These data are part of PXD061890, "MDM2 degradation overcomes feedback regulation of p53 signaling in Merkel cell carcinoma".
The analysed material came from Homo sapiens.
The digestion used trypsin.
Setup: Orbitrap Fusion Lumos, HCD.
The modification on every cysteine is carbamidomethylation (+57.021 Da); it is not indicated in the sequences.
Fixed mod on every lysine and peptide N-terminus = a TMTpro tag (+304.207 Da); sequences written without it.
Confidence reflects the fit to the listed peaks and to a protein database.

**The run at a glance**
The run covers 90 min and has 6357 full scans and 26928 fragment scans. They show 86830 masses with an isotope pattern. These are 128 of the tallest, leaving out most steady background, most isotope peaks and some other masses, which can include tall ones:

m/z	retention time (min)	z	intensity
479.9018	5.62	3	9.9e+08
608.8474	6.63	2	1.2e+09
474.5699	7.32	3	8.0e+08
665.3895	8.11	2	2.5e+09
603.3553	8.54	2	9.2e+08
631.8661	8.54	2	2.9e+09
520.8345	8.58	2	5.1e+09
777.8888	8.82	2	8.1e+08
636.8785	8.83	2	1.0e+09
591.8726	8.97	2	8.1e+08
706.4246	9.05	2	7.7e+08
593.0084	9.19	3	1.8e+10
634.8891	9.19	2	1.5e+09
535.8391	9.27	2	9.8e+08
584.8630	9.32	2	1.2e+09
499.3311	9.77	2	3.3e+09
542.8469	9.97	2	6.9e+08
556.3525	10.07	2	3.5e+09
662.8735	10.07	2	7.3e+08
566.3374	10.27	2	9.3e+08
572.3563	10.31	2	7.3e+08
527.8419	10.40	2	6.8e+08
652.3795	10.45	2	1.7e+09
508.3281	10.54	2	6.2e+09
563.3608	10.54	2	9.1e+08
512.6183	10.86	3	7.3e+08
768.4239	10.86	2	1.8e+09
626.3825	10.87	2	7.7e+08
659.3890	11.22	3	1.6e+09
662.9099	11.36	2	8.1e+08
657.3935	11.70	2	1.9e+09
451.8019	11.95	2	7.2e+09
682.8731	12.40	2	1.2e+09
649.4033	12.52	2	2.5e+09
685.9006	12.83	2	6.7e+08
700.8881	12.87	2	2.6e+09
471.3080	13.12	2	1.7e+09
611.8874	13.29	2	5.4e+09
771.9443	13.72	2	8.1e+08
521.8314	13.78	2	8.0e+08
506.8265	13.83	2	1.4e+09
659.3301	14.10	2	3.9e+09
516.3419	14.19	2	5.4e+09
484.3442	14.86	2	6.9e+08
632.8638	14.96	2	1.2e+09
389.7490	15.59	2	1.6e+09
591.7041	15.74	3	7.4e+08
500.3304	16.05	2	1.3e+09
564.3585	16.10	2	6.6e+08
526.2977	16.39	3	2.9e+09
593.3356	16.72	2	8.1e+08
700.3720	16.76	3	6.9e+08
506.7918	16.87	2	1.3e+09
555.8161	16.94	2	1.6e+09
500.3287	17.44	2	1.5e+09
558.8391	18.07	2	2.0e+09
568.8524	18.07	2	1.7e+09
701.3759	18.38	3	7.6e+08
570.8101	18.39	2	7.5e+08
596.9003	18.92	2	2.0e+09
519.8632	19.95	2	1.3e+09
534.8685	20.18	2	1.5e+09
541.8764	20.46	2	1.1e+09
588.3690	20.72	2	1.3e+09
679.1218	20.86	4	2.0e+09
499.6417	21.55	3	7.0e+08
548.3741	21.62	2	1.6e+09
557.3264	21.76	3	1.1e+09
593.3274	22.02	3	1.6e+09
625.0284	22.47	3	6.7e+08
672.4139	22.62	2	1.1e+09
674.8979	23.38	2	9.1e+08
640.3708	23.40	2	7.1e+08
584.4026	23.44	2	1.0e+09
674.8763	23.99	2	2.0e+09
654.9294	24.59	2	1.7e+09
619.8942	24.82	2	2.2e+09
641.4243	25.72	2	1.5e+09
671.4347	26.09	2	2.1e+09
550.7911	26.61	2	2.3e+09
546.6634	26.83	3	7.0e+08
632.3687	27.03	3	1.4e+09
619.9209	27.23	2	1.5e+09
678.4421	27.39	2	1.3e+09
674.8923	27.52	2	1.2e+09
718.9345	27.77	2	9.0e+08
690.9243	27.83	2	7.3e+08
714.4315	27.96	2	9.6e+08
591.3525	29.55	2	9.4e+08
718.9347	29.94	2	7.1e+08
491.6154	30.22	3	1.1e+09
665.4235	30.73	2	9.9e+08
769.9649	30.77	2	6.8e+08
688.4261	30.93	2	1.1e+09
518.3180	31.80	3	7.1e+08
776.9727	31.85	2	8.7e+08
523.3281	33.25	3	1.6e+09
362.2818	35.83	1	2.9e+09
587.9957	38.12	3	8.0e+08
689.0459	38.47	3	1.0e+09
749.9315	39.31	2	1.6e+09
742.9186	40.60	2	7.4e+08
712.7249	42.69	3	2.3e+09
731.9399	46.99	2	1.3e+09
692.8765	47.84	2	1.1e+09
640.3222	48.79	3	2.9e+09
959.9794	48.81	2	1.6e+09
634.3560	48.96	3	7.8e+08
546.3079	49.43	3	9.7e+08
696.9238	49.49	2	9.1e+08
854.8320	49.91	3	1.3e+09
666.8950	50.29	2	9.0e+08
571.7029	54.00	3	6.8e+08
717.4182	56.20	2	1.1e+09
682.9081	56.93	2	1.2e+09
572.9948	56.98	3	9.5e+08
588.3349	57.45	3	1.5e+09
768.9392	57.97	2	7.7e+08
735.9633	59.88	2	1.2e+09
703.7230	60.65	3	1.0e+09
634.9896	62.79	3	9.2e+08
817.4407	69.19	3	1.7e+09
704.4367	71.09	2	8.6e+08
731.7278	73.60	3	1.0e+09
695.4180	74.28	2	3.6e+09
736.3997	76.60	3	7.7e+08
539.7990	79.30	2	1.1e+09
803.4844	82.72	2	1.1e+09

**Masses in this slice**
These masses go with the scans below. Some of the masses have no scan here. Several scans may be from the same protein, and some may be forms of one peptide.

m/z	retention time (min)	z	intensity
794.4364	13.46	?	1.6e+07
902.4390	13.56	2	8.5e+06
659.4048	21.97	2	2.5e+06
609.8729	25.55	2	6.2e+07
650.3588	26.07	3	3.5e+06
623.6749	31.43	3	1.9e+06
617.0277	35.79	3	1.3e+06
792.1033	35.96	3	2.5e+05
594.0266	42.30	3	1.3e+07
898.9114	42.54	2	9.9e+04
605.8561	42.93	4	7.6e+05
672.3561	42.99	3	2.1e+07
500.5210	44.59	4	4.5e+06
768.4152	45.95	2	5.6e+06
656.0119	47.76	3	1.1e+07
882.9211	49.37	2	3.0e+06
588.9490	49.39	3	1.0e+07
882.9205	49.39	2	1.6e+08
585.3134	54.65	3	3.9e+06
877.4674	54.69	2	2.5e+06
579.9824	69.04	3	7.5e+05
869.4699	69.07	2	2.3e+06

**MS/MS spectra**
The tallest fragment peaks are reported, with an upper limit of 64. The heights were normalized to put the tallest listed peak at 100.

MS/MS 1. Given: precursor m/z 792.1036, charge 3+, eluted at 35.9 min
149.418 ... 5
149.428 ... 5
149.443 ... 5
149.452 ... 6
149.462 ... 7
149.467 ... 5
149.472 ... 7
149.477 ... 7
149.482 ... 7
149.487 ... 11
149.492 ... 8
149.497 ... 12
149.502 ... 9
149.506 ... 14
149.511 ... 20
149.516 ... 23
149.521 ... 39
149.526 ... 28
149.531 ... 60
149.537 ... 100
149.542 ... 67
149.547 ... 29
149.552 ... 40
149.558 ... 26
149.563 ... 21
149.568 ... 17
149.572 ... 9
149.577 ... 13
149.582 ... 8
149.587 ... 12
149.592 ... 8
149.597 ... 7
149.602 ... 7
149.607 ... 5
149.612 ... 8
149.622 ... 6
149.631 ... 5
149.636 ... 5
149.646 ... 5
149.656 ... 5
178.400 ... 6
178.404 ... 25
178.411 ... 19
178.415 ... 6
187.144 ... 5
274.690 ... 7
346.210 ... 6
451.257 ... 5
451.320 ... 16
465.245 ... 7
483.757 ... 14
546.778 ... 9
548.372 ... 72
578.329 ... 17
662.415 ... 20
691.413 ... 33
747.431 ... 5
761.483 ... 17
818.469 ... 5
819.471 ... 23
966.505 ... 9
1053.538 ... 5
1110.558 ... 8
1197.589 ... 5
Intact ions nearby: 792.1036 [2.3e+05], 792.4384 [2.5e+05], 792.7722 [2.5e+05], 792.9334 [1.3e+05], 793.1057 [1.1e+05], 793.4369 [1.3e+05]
Leading candidate: CIIQM[Oxidation]SGSTTTIVNPK
Confidence: confident, 99%
Labelled peaks: 274.690 (y2++) | 451.320 (y1) | 465.245 (b1) | 548.372 (y2) | 578.329 (b2) | 662.415 (y3) | 691.413 (b3) | 761.483 (y4) | 819.471 (b4) | 966.505 (b5) | 1053.538 (b6) | 1110.558 (b7) | 1197.589 (b8)

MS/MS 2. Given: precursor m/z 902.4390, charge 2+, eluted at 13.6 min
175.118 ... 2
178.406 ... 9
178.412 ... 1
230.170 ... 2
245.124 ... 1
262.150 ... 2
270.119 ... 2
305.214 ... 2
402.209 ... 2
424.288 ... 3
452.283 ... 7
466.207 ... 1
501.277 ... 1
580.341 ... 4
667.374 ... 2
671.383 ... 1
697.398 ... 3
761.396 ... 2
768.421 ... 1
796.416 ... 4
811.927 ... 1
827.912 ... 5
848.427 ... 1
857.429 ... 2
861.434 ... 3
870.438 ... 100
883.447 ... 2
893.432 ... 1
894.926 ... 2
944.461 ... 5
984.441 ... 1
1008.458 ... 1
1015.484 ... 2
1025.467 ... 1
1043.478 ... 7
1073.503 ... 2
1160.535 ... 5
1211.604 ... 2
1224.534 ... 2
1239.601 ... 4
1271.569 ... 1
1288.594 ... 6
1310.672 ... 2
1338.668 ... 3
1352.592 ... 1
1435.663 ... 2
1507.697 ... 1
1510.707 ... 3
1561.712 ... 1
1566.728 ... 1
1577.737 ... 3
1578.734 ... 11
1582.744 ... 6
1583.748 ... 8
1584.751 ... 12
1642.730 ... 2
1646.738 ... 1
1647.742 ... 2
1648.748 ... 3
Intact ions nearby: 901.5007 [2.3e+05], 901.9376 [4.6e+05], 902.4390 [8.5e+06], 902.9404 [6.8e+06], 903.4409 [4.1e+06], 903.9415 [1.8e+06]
Leading candidate: FQSESCPVVGM[Oxidation]SR
Confidence: confident, 99%
Labelled peaks: 175.118 (y1) | 245.124 (y2-NH3) | 262.150 (y2) | 305.214 (cleaved tag) | 402.209 (y4-CH4SO) | 424.288 (a1) | 452.283 (b1) | 466.207 (y4) | 501.277 (y5-CH4SO) | 580.341 (b2) | 667.374 (b3) | 697.398 (y7-CH4SO) | 761.396 (y7) | 768.421 (a4) | 796.416 (b4) | 857.429 (y8-CH4SO) | 870.438 (prec-CH4SO++) | 883.447 (b5) | 893.432 (prec-H2O++) | 944.461 (y9-CH4SO) | 1008.458 (y9) | 1015.484 (a6) | 1025.467 (b6-H2O) | 1043.478 (b6) | 1073.503 (y10-CH4SO) | 1160.535 (y11-CH4SO) | 1211.604 (a8) | 1224.534 (y11) | 1239.601 (b8) | 1288.594 (y12-CH4SO) | 1310.672 (a9) | 1338.668 (b9) | 1352.592 (y12)

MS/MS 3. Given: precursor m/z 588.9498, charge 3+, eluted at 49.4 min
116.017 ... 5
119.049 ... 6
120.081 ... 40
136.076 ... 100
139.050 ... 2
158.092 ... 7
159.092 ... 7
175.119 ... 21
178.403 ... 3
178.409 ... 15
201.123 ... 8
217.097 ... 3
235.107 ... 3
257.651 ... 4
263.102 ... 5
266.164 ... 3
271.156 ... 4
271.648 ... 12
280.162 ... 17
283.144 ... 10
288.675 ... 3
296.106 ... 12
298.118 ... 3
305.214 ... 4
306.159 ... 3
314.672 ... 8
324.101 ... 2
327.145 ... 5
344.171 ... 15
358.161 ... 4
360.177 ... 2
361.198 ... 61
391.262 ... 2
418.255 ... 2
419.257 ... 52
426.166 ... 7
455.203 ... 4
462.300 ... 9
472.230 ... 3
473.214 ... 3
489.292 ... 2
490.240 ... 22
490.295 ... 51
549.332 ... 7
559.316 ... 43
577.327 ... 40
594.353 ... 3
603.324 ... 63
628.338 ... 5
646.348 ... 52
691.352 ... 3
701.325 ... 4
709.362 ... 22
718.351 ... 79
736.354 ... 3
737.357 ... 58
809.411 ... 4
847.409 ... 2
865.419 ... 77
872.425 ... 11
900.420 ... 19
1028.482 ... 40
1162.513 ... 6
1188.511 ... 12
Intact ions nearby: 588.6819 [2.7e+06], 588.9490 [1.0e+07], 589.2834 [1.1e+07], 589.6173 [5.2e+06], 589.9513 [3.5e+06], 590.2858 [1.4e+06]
Leading candidate: NASCYFDIEWR
Confidence: confident, 99%
Labelled peaks: 120.081 (immonium F) | 136.076 (immonium Y) | 158.092 (y1-NH3) | 159.092 (immonium W) | 175.119 (y1) | 235.107 (internal-FD-CO) | 263.102 (internal-FD) | 296.106 (internal-CY-CO) | 305.214 (cleaved tag) | 324.101 (internal-CY) | 344.171 (y2-NH3) | 358.161 (internal-DIE) | 361.198 (y2) | 391.262 (a1) | 419.257 (b1) | 426.166 (internal-YFD) | 462.300 (a2) | 472.230 (y3-H2O) | 473.214 (y3-NH3) | 490.240 (y3) | 490.295 (b2) | 549.332 (a3) | 559.316 (b3-H2O) | 577.327 (b3) | 603.324 (y4) | 701.325 (y5-NH3) | 709.362 (a4) | 718.351 (y5) | 737.357 (b4) | 847.409 (y6-H2O) | 865.419 (y6) | 872.425 (a5) | 900.420 (b5) | 1028.482 (y7) | 1162.513 (b7) | 1188.511 (y8)

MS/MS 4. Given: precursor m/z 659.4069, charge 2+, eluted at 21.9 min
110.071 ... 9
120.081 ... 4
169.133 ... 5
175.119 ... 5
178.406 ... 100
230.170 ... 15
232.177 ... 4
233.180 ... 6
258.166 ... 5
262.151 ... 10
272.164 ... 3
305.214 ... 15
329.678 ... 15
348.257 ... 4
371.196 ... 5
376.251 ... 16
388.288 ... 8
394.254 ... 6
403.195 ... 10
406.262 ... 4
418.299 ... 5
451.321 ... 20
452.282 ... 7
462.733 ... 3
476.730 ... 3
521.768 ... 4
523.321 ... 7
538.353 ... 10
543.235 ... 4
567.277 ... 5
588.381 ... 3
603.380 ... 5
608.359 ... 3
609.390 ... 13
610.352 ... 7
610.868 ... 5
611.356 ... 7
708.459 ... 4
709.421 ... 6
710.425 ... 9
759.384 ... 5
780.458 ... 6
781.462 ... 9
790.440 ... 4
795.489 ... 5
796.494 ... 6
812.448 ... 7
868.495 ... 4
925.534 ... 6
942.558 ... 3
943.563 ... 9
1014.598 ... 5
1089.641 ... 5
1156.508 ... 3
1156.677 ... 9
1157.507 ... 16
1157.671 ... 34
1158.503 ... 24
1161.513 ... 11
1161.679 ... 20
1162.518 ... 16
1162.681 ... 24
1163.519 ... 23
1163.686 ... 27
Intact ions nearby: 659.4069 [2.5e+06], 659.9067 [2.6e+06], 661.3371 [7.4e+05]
Leading candidate: AFSVASK
Confidence: confident, 99%
Labelled peaks: 120.081 (immonium F) | 305.214 (cleaved tag) | 348.257 (a1) | 376.251 (b1) | 451.321 (y1) | 523.321 (b2) | 538.353 (y2) | 609.390 (y3) | 610.352 (b3) | 708.459 (y4) | 709.421 (b4) | 780.458 (b5) | 795.489 (y5) | 925.534 (y6-NH3) | 942.558 (y6)

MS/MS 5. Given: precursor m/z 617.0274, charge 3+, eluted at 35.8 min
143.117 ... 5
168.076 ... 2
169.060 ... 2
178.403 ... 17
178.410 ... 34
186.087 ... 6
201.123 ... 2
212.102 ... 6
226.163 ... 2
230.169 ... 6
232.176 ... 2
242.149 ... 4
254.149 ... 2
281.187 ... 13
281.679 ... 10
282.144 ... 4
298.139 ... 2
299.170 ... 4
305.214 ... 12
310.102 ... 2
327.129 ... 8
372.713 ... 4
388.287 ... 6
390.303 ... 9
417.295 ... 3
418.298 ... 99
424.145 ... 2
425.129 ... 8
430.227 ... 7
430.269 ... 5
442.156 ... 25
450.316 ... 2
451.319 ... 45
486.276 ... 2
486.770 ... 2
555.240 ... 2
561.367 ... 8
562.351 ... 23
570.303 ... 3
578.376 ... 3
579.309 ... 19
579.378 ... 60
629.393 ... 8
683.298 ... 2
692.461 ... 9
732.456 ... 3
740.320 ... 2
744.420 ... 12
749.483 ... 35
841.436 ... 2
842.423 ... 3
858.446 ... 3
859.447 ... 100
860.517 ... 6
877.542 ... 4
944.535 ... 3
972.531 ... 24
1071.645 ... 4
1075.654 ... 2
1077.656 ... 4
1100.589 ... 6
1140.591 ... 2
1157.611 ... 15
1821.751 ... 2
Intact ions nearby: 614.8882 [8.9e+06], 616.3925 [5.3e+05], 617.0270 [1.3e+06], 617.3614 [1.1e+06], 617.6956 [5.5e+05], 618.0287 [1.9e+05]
Leading candidate: LPNDDLQGIQK
Confidence: confident, 99%
Labelled peaks: 186.087 (internal-QG) | 212.102 (internal-PN) | 226.163 (y1++) | 242.149 (internal-LQ) | 281.679 (y2-NH3++) | 299.170 (internal-LQG) | 305.214 (cleaved tag) | 327.129 (internal-PND) | 390.303 (a1) | 418.298 (b1) | 442.156 (internal-PNDD) | 451.319 (y1) | 555.240 (internal-PNDDL) | 561.367 (y2-H2O) | 562.351 (y2-NH3) | 579.378 (y2) | 629.393 (b3) | 683.298 (internal-PNDDLQ) | 692.461 (y3) | 732.456 (y4-NH3) | 744.420 (b4) | 749.483 (y4) | 841.436 (b5-H2O) | 842.423 (b5-NH3) | 859.447 (b5) | 860.517 (y5-NH3) | 877.542 (y5) | 944.535 (a6) | 972.531 (b6) | 1100.589 (b7) | 1140.591 (b8-NH3) | 1157.611 (b8)

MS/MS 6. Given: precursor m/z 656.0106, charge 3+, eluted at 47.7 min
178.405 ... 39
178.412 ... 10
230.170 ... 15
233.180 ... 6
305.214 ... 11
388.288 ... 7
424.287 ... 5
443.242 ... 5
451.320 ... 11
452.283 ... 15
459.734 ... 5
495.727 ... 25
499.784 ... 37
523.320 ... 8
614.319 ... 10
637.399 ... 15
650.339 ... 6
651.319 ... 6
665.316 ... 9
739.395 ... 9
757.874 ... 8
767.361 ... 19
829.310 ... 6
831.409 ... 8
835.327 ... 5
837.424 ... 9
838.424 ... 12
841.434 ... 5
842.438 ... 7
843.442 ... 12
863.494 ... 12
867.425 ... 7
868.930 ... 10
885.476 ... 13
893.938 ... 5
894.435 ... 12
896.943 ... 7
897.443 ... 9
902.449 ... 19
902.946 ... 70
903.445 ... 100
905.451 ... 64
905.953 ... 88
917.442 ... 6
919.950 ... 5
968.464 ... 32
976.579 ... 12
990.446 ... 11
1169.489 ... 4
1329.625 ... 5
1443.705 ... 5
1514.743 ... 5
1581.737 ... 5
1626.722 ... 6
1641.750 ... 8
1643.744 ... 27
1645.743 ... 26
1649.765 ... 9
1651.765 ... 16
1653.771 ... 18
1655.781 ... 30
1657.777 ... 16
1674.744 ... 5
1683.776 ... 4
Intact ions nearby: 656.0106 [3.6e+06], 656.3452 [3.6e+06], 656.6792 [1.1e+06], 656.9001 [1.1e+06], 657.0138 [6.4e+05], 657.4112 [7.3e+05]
Leading candidate: FASENDLPEWK, carrying a sodium ion in place of a proton (+21.982 Da) at an undetermined site
Confidence: tentative, 40%
Labelled peaks: 305.214 (cleaved tag) | 424.287 (a1) | 451.320 (y1) | 452.283 (b1) | 523.320 (b2) | 614.319 (y7++) | 637.399 (y2) | 650.339 (prec-NH3+++) | 739.395 (b4) | 757.874 (y10++) | 863.494 (y4) | 976.579 (y5) | 990.446 (b6) | 1329.625 (b9) | 1443.705 (y9) | 1514.743 (y10)

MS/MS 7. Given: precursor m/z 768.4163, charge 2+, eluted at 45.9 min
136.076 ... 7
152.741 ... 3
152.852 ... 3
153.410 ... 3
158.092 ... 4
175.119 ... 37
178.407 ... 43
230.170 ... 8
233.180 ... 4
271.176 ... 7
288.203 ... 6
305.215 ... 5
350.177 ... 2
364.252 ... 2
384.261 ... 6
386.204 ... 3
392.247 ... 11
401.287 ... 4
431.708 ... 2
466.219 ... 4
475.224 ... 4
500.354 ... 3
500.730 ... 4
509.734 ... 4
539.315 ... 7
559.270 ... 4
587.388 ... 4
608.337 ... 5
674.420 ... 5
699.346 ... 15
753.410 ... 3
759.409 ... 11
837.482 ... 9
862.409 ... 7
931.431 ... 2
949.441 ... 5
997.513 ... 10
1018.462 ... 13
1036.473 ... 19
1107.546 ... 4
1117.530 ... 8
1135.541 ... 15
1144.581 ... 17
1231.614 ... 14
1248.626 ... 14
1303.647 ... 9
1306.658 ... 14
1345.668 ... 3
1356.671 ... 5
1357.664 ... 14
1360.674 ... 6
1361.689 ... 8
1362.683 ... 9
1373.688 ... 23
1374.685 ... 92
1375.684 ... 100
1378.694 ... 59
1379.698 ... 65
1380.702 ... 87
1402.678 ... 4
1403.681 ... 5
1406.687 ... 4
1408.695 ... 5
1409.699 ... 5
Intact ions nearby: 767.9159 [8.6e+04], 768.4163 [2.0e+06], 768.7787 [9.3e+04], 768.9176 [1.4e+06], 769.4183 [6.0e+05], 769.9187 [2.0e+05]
Leading candidate: SFCYSSVLLR
Confidence: confident, 99%
Labelled peaks: 136.076 (immonium Y) | 158.092 (y1-NH3) | 175.119 (y1) | 271.176 (y2-NH3) | 288.203 (y2) | 305.215 (cleaved tag) | 364.252 (a1) | 384.261 (y3-NH3) | 392.247 (b1) | 401.287 (y3) | 500.354 (y4) | 539.315 (b2) | 587.388 (y5) | 674.420 (y6) | 699.346 (b3) | 759.409 (prec-H2O++) | 837.482 (y7) | 862.409 (b4) | 931.431 (b5-H2O) | 949.441 (b5) | 997.513 (y8) | 1018.462 (b6-H2O) | 1036.473 (b6) | 1107.546 (a7) | 1117.530 (b7-H2O) | 1135.541 (b7) | 1144.581 (y9) | 1248.626 (b8)

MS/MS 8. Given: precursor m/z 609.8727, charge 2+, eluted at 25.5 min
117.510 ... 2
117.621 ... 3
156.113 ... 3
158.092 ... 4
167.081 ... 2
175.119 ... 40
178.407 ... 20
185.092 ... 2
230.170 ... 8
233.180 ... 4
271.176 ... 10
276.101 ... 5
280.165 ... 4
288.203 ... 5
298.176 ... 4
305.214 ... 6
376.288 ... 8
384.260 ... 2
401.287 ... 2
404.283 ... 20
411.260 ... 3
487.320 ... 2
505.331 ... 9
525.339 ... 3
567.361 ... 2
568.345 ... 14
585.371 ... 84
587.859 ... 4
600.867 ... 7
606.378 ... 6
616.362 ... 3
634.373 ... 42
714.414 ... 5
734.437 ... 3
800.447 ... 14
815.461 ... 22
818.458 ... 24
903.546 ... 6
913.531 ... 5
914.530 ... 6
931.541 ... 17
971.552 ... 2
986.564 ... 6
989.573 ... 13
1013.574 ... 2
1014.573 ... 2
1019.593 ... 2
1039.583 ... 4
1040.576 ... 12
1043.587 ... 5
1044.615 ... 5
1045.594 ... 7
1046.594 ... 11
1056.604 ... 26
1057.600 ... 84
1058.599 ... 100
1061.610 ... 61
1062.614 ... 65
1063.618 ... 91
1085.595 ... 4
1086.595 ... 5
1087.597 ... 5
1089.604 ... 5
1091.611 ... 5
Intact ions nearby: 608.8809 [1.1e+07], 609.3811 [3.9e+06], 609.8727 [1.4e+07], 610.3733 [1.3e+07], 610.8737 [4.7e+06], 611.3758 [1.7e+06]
Leading candidate: VTEPSILR
Confidence: confident, 99%
Labelled peaks: 158.092 (y1-NH3) | 175.119 (y1) | 271.176 (y2-NH3) | 280.165 (internal-PSI-H2O) | 288.203 (y2) | 298.176 (internal-PSI) | 305.214 (cleaved tag) | 376.288 (a1) | 384.260 (y3-NH3) | 401.287 (y3) | 404.283 (b1) | 411.260 (internal-PSIL) | 487.320 (b2-H2O) | 505.331 (b2) | 567.361 (y5-H2O) | 568.345 (y5-NH3) | 585.371 (y5) | 600.867 (prec-H2O++) | 606.378 (a3) | 616.362 (b3-H2O) | 634.373 (b3) | 714.414 (y6) | 800.447 (b5-H2O) | 815.461 (y7) | 818.458 (b5) | 903.546 (a6) | 913.531 (b6-H2O) | 914.530 (b6-H2O isotope) | 931.541 (b6)

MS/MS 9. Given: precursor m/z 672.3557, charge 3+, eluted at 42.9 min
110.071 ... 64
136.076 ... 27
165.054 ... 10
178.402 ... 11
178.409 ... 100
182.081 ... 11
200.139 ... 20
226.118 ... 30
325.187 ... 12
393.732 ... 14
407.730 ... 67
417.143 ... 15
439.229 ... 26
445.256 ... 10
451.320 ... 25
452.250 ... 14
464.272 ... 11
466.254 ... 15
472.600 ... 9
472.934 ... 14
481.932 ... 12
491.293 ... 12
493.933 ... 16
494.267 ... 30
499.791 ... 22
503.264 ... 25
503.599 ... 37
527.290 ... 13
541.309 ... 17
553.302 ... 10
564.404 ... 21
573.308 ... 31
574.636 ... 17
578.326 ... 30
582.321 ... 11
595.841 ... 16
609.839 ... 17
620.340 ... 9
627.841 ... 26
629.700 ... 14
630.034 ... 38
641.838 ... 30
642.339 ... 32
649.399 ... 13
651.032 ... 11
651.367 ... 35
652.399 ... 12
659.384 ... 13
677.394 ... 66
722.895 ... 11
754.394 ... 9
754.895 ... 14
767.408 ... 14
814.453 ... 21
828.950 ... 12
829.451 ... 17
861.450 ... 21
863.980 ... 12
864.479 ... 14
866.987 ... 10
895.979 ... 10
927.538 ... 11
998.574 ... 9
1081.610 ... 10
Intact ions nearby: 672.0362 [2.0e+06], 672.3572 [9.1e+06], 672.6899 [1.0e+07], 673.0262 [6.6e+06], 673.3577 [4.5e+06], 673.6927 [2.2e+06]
Leading candidate: WSVHIAM[Oxidation]HPQVNIY
Confidence: confident, 99%
Labelled peaks: 110.071 (immonium H) | 136.076 (immonium Y) | 182.081 (y1) | 325.187 (internal-PQV) | 407.730 (b4++) | 439.229 (internal-PQVN) | 464.272 (b5++) | 491.293 (b1) | 499.791 (b6++) | 573.308 (b7++) | 578.326 (b2) | 641.838 (b8++) | 642.339 (b8++ isotope) | 649.399 (a3) | 659.384 (b3-H2O) | 677.394 (b3) | 754.394 (b10++) | 754.895 (b10++ isotope) | 814.453 (b4) | 927.538 (b5) | 998.574 (b6) | 1081.610 (b7-CH4SO)

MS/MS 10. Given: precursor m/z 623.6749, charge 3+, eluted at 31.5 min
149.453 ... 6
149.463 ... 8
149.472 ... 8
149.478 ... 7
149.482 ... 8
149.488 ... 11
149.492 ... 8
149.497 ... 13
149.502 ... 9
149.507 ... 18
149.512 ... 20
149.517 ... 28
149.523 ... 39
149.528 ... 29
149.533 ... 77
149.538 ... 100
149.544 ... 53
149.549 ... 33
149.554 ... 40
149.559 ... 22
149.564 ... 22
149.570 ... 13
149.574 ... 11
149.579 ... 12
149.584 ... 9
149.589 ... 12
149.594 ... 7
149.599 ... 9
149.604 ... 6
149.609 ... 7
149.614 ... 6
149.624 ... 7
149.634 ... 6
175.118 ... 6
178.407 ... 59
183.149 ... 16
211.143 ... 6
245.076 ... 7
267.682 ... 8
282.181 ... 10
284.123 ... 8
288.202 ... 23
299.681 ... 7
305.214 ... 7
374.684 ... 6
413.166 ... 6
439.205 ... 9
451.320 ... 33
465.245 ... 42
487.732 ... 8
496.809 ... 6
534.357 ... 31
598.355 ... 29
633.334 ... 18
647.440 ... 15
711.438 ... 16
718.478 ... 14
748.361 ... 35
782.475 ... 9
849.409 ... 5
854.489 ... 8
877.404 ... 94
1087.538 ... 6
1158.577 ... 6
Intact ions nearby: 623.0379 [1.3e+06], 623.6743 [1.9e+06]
Leading candidate: CPADEPLAIM[Oxidation]K
Confidence: confident, 99%
Labelled peaks: 267.682 (y2-CH4SO++) | 282.181 (internal-PLA) | 284.123 (internal-PAD) | 299.681 (y2++) | 305.214 (cleaved tag) | 413.166 (internal-PADE) | 451.320 (y1) | 465.245 (b1) | 496.809 (y6++) | 534.357 (y2-CH4SO) | 598.355 (y2) | 633.334 (b3) | 647.440 (y3-CH4SO) | 711.438 (y3) | 718.478 (y4-CH4SO) | 748.361 (b4) | 782.475 (y4) | 849.409 (a5) | 877.404 (b5) | 1087.538 (b7) | 1158.577 (b8)

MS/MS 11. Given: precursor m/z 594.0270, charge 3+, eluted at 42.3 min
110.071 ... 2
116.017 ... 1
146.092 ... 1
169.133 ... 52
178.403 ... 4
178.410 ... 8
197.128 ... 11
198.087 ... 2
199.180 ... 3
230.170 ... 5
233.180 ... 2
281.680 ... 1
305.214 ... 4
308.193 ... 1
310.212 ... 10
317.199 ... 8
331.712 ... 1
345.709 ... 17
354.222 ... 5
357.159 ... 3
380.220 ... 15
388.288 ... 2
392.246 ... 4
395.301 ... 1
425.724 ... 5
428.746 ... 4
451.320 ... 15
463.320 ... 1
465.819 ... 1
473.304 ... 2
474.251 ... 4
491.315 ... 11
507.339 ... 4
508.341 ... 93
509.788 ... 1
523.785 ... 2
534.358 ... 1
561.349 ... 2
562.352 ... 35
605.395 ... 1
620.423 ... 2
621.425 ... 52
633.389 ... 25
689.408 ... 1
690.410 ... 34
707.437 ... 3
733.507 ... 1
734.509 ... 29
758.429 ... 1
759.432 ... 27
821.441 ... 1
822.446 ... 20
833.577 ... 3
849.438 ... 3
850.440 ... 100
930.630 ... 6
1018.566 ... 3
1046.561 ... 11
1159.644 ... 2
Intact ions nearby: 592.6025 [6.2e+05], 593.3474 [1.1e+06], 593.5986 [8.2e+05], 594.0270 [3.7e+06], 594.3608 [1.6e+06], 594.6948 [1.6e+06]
Leading candidate: SVAAGCPVLLGK
Confidence: confident, 99%
Labelled peaks: 169.133 (internal-PV-CO) | 197.128 (internal-PV) | 305.214 (cleaved tag) | 310.212 (internal-PVL) | 357.159 (internal-CPV) | 392.246 (b1) | 451.320 (y1) | 463.320 (a2) | 465.819 (y6++) | 473.304 (b2-H2O) | 491.315 (b2) | 508.341 (y2) | 534.358 (a3) | 562.352 (b3) | 605.395 (a4) | 621.425 (y3) | 633.389 (b4) | 690.410 (b5) | 734.509 (y4) | 822.446 (a6) | 833.577 (y5) | 850.440 (b6) | 930.630 (y6) | 1018.566 (a8) | 1046.561 (b8) | 1159.644 (b9)

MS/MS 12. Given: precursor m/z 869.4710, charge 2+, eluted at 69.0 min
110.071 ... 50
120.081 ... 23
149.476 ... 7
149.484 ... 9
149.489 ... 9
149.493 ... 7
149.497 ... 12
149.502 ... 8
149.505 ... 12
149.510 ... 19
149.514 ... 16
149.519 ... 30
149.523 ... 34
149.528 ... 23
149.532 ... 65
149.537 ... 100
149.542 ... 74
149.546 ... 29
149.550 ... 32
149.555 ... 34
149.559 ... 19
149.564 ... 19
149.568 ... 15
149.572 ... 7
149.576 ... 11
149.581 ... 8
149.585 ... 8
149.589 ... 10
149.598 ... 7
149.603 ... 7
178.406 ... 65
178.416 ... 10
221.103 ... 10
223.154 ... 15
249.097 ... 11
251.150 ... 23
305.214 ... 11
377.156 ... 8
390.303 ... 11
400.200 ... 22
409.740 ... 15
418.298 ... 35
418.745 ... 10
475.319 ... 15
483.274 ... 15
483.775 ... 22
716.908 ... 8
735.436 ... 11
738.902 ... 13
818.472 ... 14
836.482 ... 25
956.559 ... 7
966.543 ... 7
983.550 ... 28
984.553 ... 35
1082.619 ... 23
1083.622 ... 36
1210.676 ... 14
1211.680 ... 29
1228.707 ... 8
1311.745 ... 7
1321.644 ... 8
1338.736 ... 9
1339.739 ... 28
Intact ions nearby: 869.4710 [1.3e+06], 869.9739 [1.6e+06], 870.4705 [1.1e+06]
Leading candidate: IGPYTFVQQHLM
Confidence: confident, 99%
Labelled peaks: 110.071 (immonium H) | 120.081 (immonium F) | 305.214 (cleaved tag) | 390.303 (a1) | 400.200 (y3) | 418.298 (b1) | 475.319 (b2) | 735.436 (b4) | 818.472 (b5-H2O) | 836.482 (b5) | 983.550 (b6) | 1082.619 (b7) | 1210.676 (b8) | 1338.736 (b9)

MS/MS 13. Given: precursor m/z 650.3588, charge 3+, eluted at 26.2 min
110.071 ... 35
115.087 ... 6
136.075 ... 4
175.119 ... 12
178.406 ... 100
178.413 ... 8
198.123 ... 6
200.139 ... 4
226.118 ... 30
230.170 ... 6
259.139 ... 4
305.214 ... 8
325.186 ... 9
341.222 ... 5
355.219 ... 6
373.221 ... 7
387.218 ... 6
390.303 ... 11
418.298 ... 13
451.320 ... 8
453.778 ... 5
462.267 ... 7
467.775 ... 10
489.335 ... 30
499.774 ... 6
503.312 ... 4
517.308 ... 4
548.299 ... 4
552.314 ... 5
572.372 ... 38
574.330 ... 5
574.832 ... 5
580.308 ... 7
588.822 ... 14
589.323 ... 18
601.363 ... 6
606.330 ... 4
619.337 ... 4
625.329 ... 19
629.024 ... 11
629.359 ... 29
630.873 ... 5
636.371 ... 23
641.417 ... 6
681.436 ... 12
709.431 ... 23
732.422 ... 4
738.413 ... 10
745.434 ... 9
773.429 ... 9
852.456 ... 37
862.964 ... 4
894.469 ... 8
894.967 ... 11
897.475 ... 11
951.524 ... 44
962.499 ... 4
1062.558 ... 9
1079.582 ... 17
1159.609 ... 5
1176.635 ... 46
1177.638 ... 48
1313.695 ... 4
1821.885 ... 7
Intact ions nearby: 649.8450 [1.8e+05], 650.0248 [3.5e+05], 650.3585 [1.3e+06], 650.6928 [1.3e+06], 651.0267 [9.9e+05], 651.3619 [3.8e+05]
Leading candidate: IAM[Oxidation]HPQVNIYSVTR
Confidence: confident, 99%
Labelled peaks: 110.071 (immonium H) | 136.075 (immonium Y) | 175.119 (y1) | 198.123 (internal-PQ-CO) | 226.118 (internal-PQ) | 259.139 (y2-NH3) | 305.214 (cleaved tag) | 325.186 (internal-PQV) | 387.218 (b4++) | 390.303 (a1) | 418.298 (b1) | 462.267 (y4) | 489.335 (b2) | 499.774 (b6++) | 552.314 (internal-PQVNI) | 572.372 (b3-CH4SO) | 580.308 (y10-NH3++) | 588.822 (y10++) | 589.323 (y10++ isotope) | 606.330 (b8++) | 625.329 (y5) | 629.024 (prec-CH4SO+++) | 636.371 (b3) | 709.431 (b4-CH4SO) | 738.413 (y6) | 745.434 (a4) | 773.429 (b4) | 852.456 (y7) | 951.524 (y8) | 1062.558 (y9-NH3) | 1079.582 (y9) | 1159.609 (y10-NH3) | 1176.635 (y10) | 1177.638 (y10 isotope) | 1313.695 (y11)

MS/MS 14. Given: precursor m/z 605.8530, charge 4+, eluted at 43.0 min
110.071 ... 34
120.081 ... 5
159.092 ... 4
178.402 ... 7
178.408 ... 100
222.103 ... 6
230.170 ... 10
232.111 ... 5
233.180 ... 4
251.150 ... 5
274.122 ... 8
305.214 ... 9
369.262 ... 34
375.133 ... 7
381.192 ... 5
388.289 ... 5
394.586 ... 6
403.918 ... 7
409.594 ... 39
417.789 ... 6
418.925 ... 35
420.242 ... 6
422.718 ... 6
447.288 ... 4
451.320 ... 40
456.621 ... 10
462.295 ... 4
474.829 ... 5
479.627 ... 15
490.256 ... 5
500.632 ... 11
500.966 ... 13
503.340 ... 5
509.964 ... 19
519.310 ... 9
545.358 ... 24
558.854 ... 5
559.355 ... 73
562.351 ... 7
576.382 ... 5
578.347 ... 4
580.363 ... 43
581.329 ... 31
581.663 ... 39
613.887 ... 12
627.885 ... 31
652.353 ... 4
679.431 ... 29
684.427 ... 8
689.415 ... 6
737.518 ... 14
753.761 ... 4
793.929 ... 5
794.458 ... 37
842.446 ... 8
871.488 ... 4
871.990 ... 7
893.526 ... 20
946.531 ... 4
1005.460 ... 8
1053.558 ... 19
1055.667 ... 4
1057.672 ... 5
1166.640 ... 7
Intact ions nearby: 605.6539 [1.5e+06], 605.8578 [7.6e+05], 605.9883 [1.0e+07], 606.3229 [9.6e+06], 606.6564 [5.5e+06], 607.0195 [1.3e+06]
Leading candidate: KPPWHLCVDVEK
Confidence: confident, 99%
Labelled peaks: 110.071 (immonium H) | 159.092 (immonium W) | 251.150 (internal-HL) | 274.122 (internal-LC) | 305.214 (cleaved tag) | 369.262 (b1++) | 375.133 (internal-CVD) | 381.192 (internal-PPW) | 417.789 (b2++) | 418.925 (b5+++) | 451.320 (y1) | 456.621 (b6+++) | 509.964 (b7+++) | 559.355 (b4++) | 562.351 (y2-H2O) | 580.363 (y2) | 581.329 (b9+++) | 581.663 (b9+++ isotope) | 627.885 (b5++) | 652.353 (y8++) | 679.431 (y3) | 684.427 (b6++) | 737.518 (b1) | 794.458 (y4) | 842.446 (y11++) | 871.488 (b9++) | 871.990 (b9++ isotope) | 893.526 (y5) | 1053.558 (y6) | 1166.640 (y7)

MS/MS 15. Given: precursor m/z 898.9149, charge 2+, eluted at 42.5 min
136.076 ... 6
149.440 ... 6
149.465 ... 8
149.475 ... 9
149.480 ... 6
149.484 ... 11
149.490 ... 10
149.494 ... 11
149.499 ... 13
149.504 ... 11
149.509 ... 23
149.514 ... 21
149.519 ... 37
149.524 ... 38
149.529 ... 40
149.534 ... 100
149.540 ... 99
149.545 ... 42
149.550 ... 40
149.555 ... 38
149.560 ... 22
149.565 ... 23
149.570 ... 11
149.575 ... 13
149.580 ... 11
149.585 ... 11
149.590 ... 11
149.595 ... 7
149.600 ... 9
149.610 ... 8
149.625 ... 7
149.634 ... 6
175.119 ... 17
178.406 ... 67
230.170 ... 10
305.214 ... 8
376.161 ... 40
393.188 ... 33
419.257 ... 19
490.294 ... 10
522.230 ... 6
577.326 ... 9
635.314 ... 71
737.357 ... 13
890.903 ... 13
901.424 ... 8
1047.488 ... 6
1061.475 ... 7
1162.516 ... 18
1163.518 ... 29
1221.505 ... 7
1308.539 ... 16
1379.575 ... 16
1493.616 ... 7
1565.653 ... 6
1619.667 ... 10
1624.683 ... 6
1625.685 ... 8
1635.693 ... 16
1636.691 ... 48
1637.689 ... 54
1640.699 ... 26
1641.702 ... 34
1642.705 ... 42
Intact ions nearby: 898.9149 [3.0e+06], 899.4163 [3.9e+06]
Compared with scan 3, this peptide measures about 31.99 Da heavier. Recurring here: scan 3's b1, b2, b3, b4, b7 and y1. Moved by the same mass: scan 3's y2 to 393.188, y3 to 522.230, y4 to 635.314.
Leading candidate: NASCYFDIEW[Dioxidation]R
Confidence: fairly confident, 90%
Labelled peaks: 136.076 (immonium Y) | 175.119 (y1) | 305.214 (cleaved tag) | 376.161 (y2-NH3) | 393.188 (y2) | 419.257 (b1) | 490.294 (b2) | 522.230 (y3) | 577.326 (b3) | 635.314 (y4) | 737.357 (b4) | 1047.488 (b6) | 1162.516 (b7)

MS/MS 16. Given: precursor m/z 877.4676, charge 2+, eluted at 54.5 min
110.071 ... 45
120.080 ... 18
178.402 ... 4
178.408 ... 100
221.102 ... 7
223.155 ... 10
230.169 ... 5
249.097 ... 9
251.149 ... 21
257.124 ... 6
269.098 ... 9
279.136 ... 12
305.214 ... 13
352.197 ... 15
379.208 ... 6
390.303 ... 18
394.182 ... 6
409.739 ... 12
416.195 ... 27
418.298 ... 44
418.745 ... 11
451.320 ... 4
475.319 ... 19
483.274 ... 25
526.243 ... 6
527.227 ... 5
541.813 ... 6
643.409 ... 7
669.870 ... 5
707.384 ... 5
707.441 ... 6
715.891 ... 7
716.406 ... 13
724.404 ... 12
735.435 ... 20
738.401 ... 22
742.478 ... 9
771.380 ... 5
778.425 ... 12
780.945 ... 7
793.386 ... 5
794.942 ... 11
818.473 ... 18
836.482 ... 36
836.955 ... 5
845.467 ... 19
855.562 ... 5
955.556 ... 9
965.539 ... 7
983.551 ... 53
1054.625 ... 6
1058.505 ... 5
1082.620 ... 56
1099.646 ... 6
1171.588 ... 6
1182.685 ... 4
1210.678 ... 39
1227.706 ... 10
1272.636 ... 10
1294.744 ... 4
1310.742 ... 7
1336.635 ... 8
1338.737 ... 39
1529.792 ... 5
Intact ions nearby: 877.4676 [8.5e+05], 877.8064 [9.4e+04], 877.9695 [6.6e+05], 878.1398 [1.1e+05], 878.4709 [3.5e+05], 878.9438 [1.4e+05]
Relative to scan 12, the neutral mass is about 15.99 Da heavier. The peaks in common include scan 12's b1, b2, b4, b5, b6, b7, b8 and b9. Moved by the same mass: that scan's y3 to 416.195.
Leading candidate: IGPYTFVQQHLM[Oxidation]
Confidence: confident, 99%
Labelled peaks: 110.071 (immonium H) | 120.080 (immonium F) | 223.155 (internal-HL-CO) | 251.149 (internal-HL) | 257.124 (internal-QQ) | 279.136 (y2) | 305.214 (cleaved tag) | 352.197 (y3-CH4SO) | 379.208 (internal-QHL) | 390.303 (a1) | 394.182 (internal-QQH) | 416.195 (y3) | 418.298 (b1) | 475.319 (b2) | 526.243 (y4-H2O) | 527.227 (y4-NH3) | 707.384 (y6-CH4SO) | 707.441 (a4) | 735.435 (b4) | 738.401 (b10++) | 771.380 (y6) | 794.942 (b11++) | 818.473 (b5-H2O) | 836.482 (b5) | 845.467 (prec-CH4SO++) | 955.556 (a6) | 965.539 (b6-H2O) | 983.551 (b6) | 1054.625 (a7) | 1082.620 (b7) | 1182.685 (a8) | 1210.678 (b8) | 1272.636 (y11-CH4SO) | 1310.742 (a9) | 1336.635 (y11) | 1338.737 (b9)

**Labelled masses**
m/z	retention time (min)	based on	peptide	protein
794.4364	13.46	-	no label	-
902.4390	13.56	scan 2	FQSESCPVVGM[Oxidation]SR	KIF1A
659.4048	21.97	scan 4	AFSVASK	ZNF672
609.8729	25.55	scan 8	VTEPSILR	KIF1A
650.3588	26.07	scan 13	IAM[Oxidation]HPQVNIYSVTR	FSCN1
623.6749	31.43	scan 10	CPADEPLAIM[Oxidation]K	SIRT1
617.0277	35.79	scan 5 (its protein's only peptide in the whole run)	LPNDDLQGIQK	MMP16 (rests on one peptide)
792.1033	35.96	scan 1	CIIQM[Oxidation]SGSTTTIVNPK	KIF1A
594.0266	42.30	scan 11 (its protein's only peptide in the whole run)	SVAAGCPVLLGK	AVEN (rests on one peptide)
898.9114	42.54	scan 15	NASCYFDIEW[Dioxidation]R	FSCN1
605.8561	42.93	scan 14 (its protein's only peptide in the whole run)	KPPWHLCVDVEK	HELB (rests on one peptide)
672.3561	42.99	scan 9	WSVHIAM[Oxidation]HPQVNIY	FSCN1
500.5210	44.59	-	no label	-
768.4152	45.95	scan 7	SFCYSSVLLR	ZNF672
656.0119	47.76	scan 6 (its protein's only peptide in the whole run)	FASENDLPEWK, carrying a sodium ion in place of a proton (+21.982 Da) at an undetermined site (only a guess)	RANBP1, if the peptide is right (rests on one peptide)
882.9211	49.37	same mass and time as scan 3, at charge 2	NASCYFDIEWR	FSCN1
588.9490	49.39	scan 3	NASCYFDIEWR	FSCN1
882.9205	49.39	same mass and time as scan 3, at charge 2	NASCYFDIEWR	FSCN1
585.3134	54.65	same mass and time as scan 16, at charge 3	IGPYTFVQQHLM[Oxidation]	SIRT1
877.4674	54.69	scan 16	IGPYTFVQQHLM[Oxidation]	SIRT1
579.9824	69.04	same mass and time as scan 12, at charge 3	IGPYTFVQQHLM	SIRT1
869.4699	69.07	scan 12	IGPYTFVQQHLM	SIRT1

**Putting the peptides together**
- Scans 1, 2 and 8: 3 peptides of Kinesin-like protein KIF1A (KIF1A, Q12756). These scans cover residues 26-41, 572-579 and 921-933 of its 1690 residues.
- Scans 3, 9, 13 and 15: 3 peptides of Fascin (FSCN1, Q16658). These scans cover residues 132-149 and 331-341 of its 493 residues.
- Scans 4 and 7: 2 peptides of Zinc finger protein 672 (ZNF672, Q499Z4). These scans cover residues 22-31 and 375-381 of its 452 residues.
- Scans 10, 12 and 16: 2 peptides of NAD-dependent protein deacetylase sirtuin-1 (SIRT1, Q96EB6). These scans cover residues 182-193 and 398-408 of its 747 residues.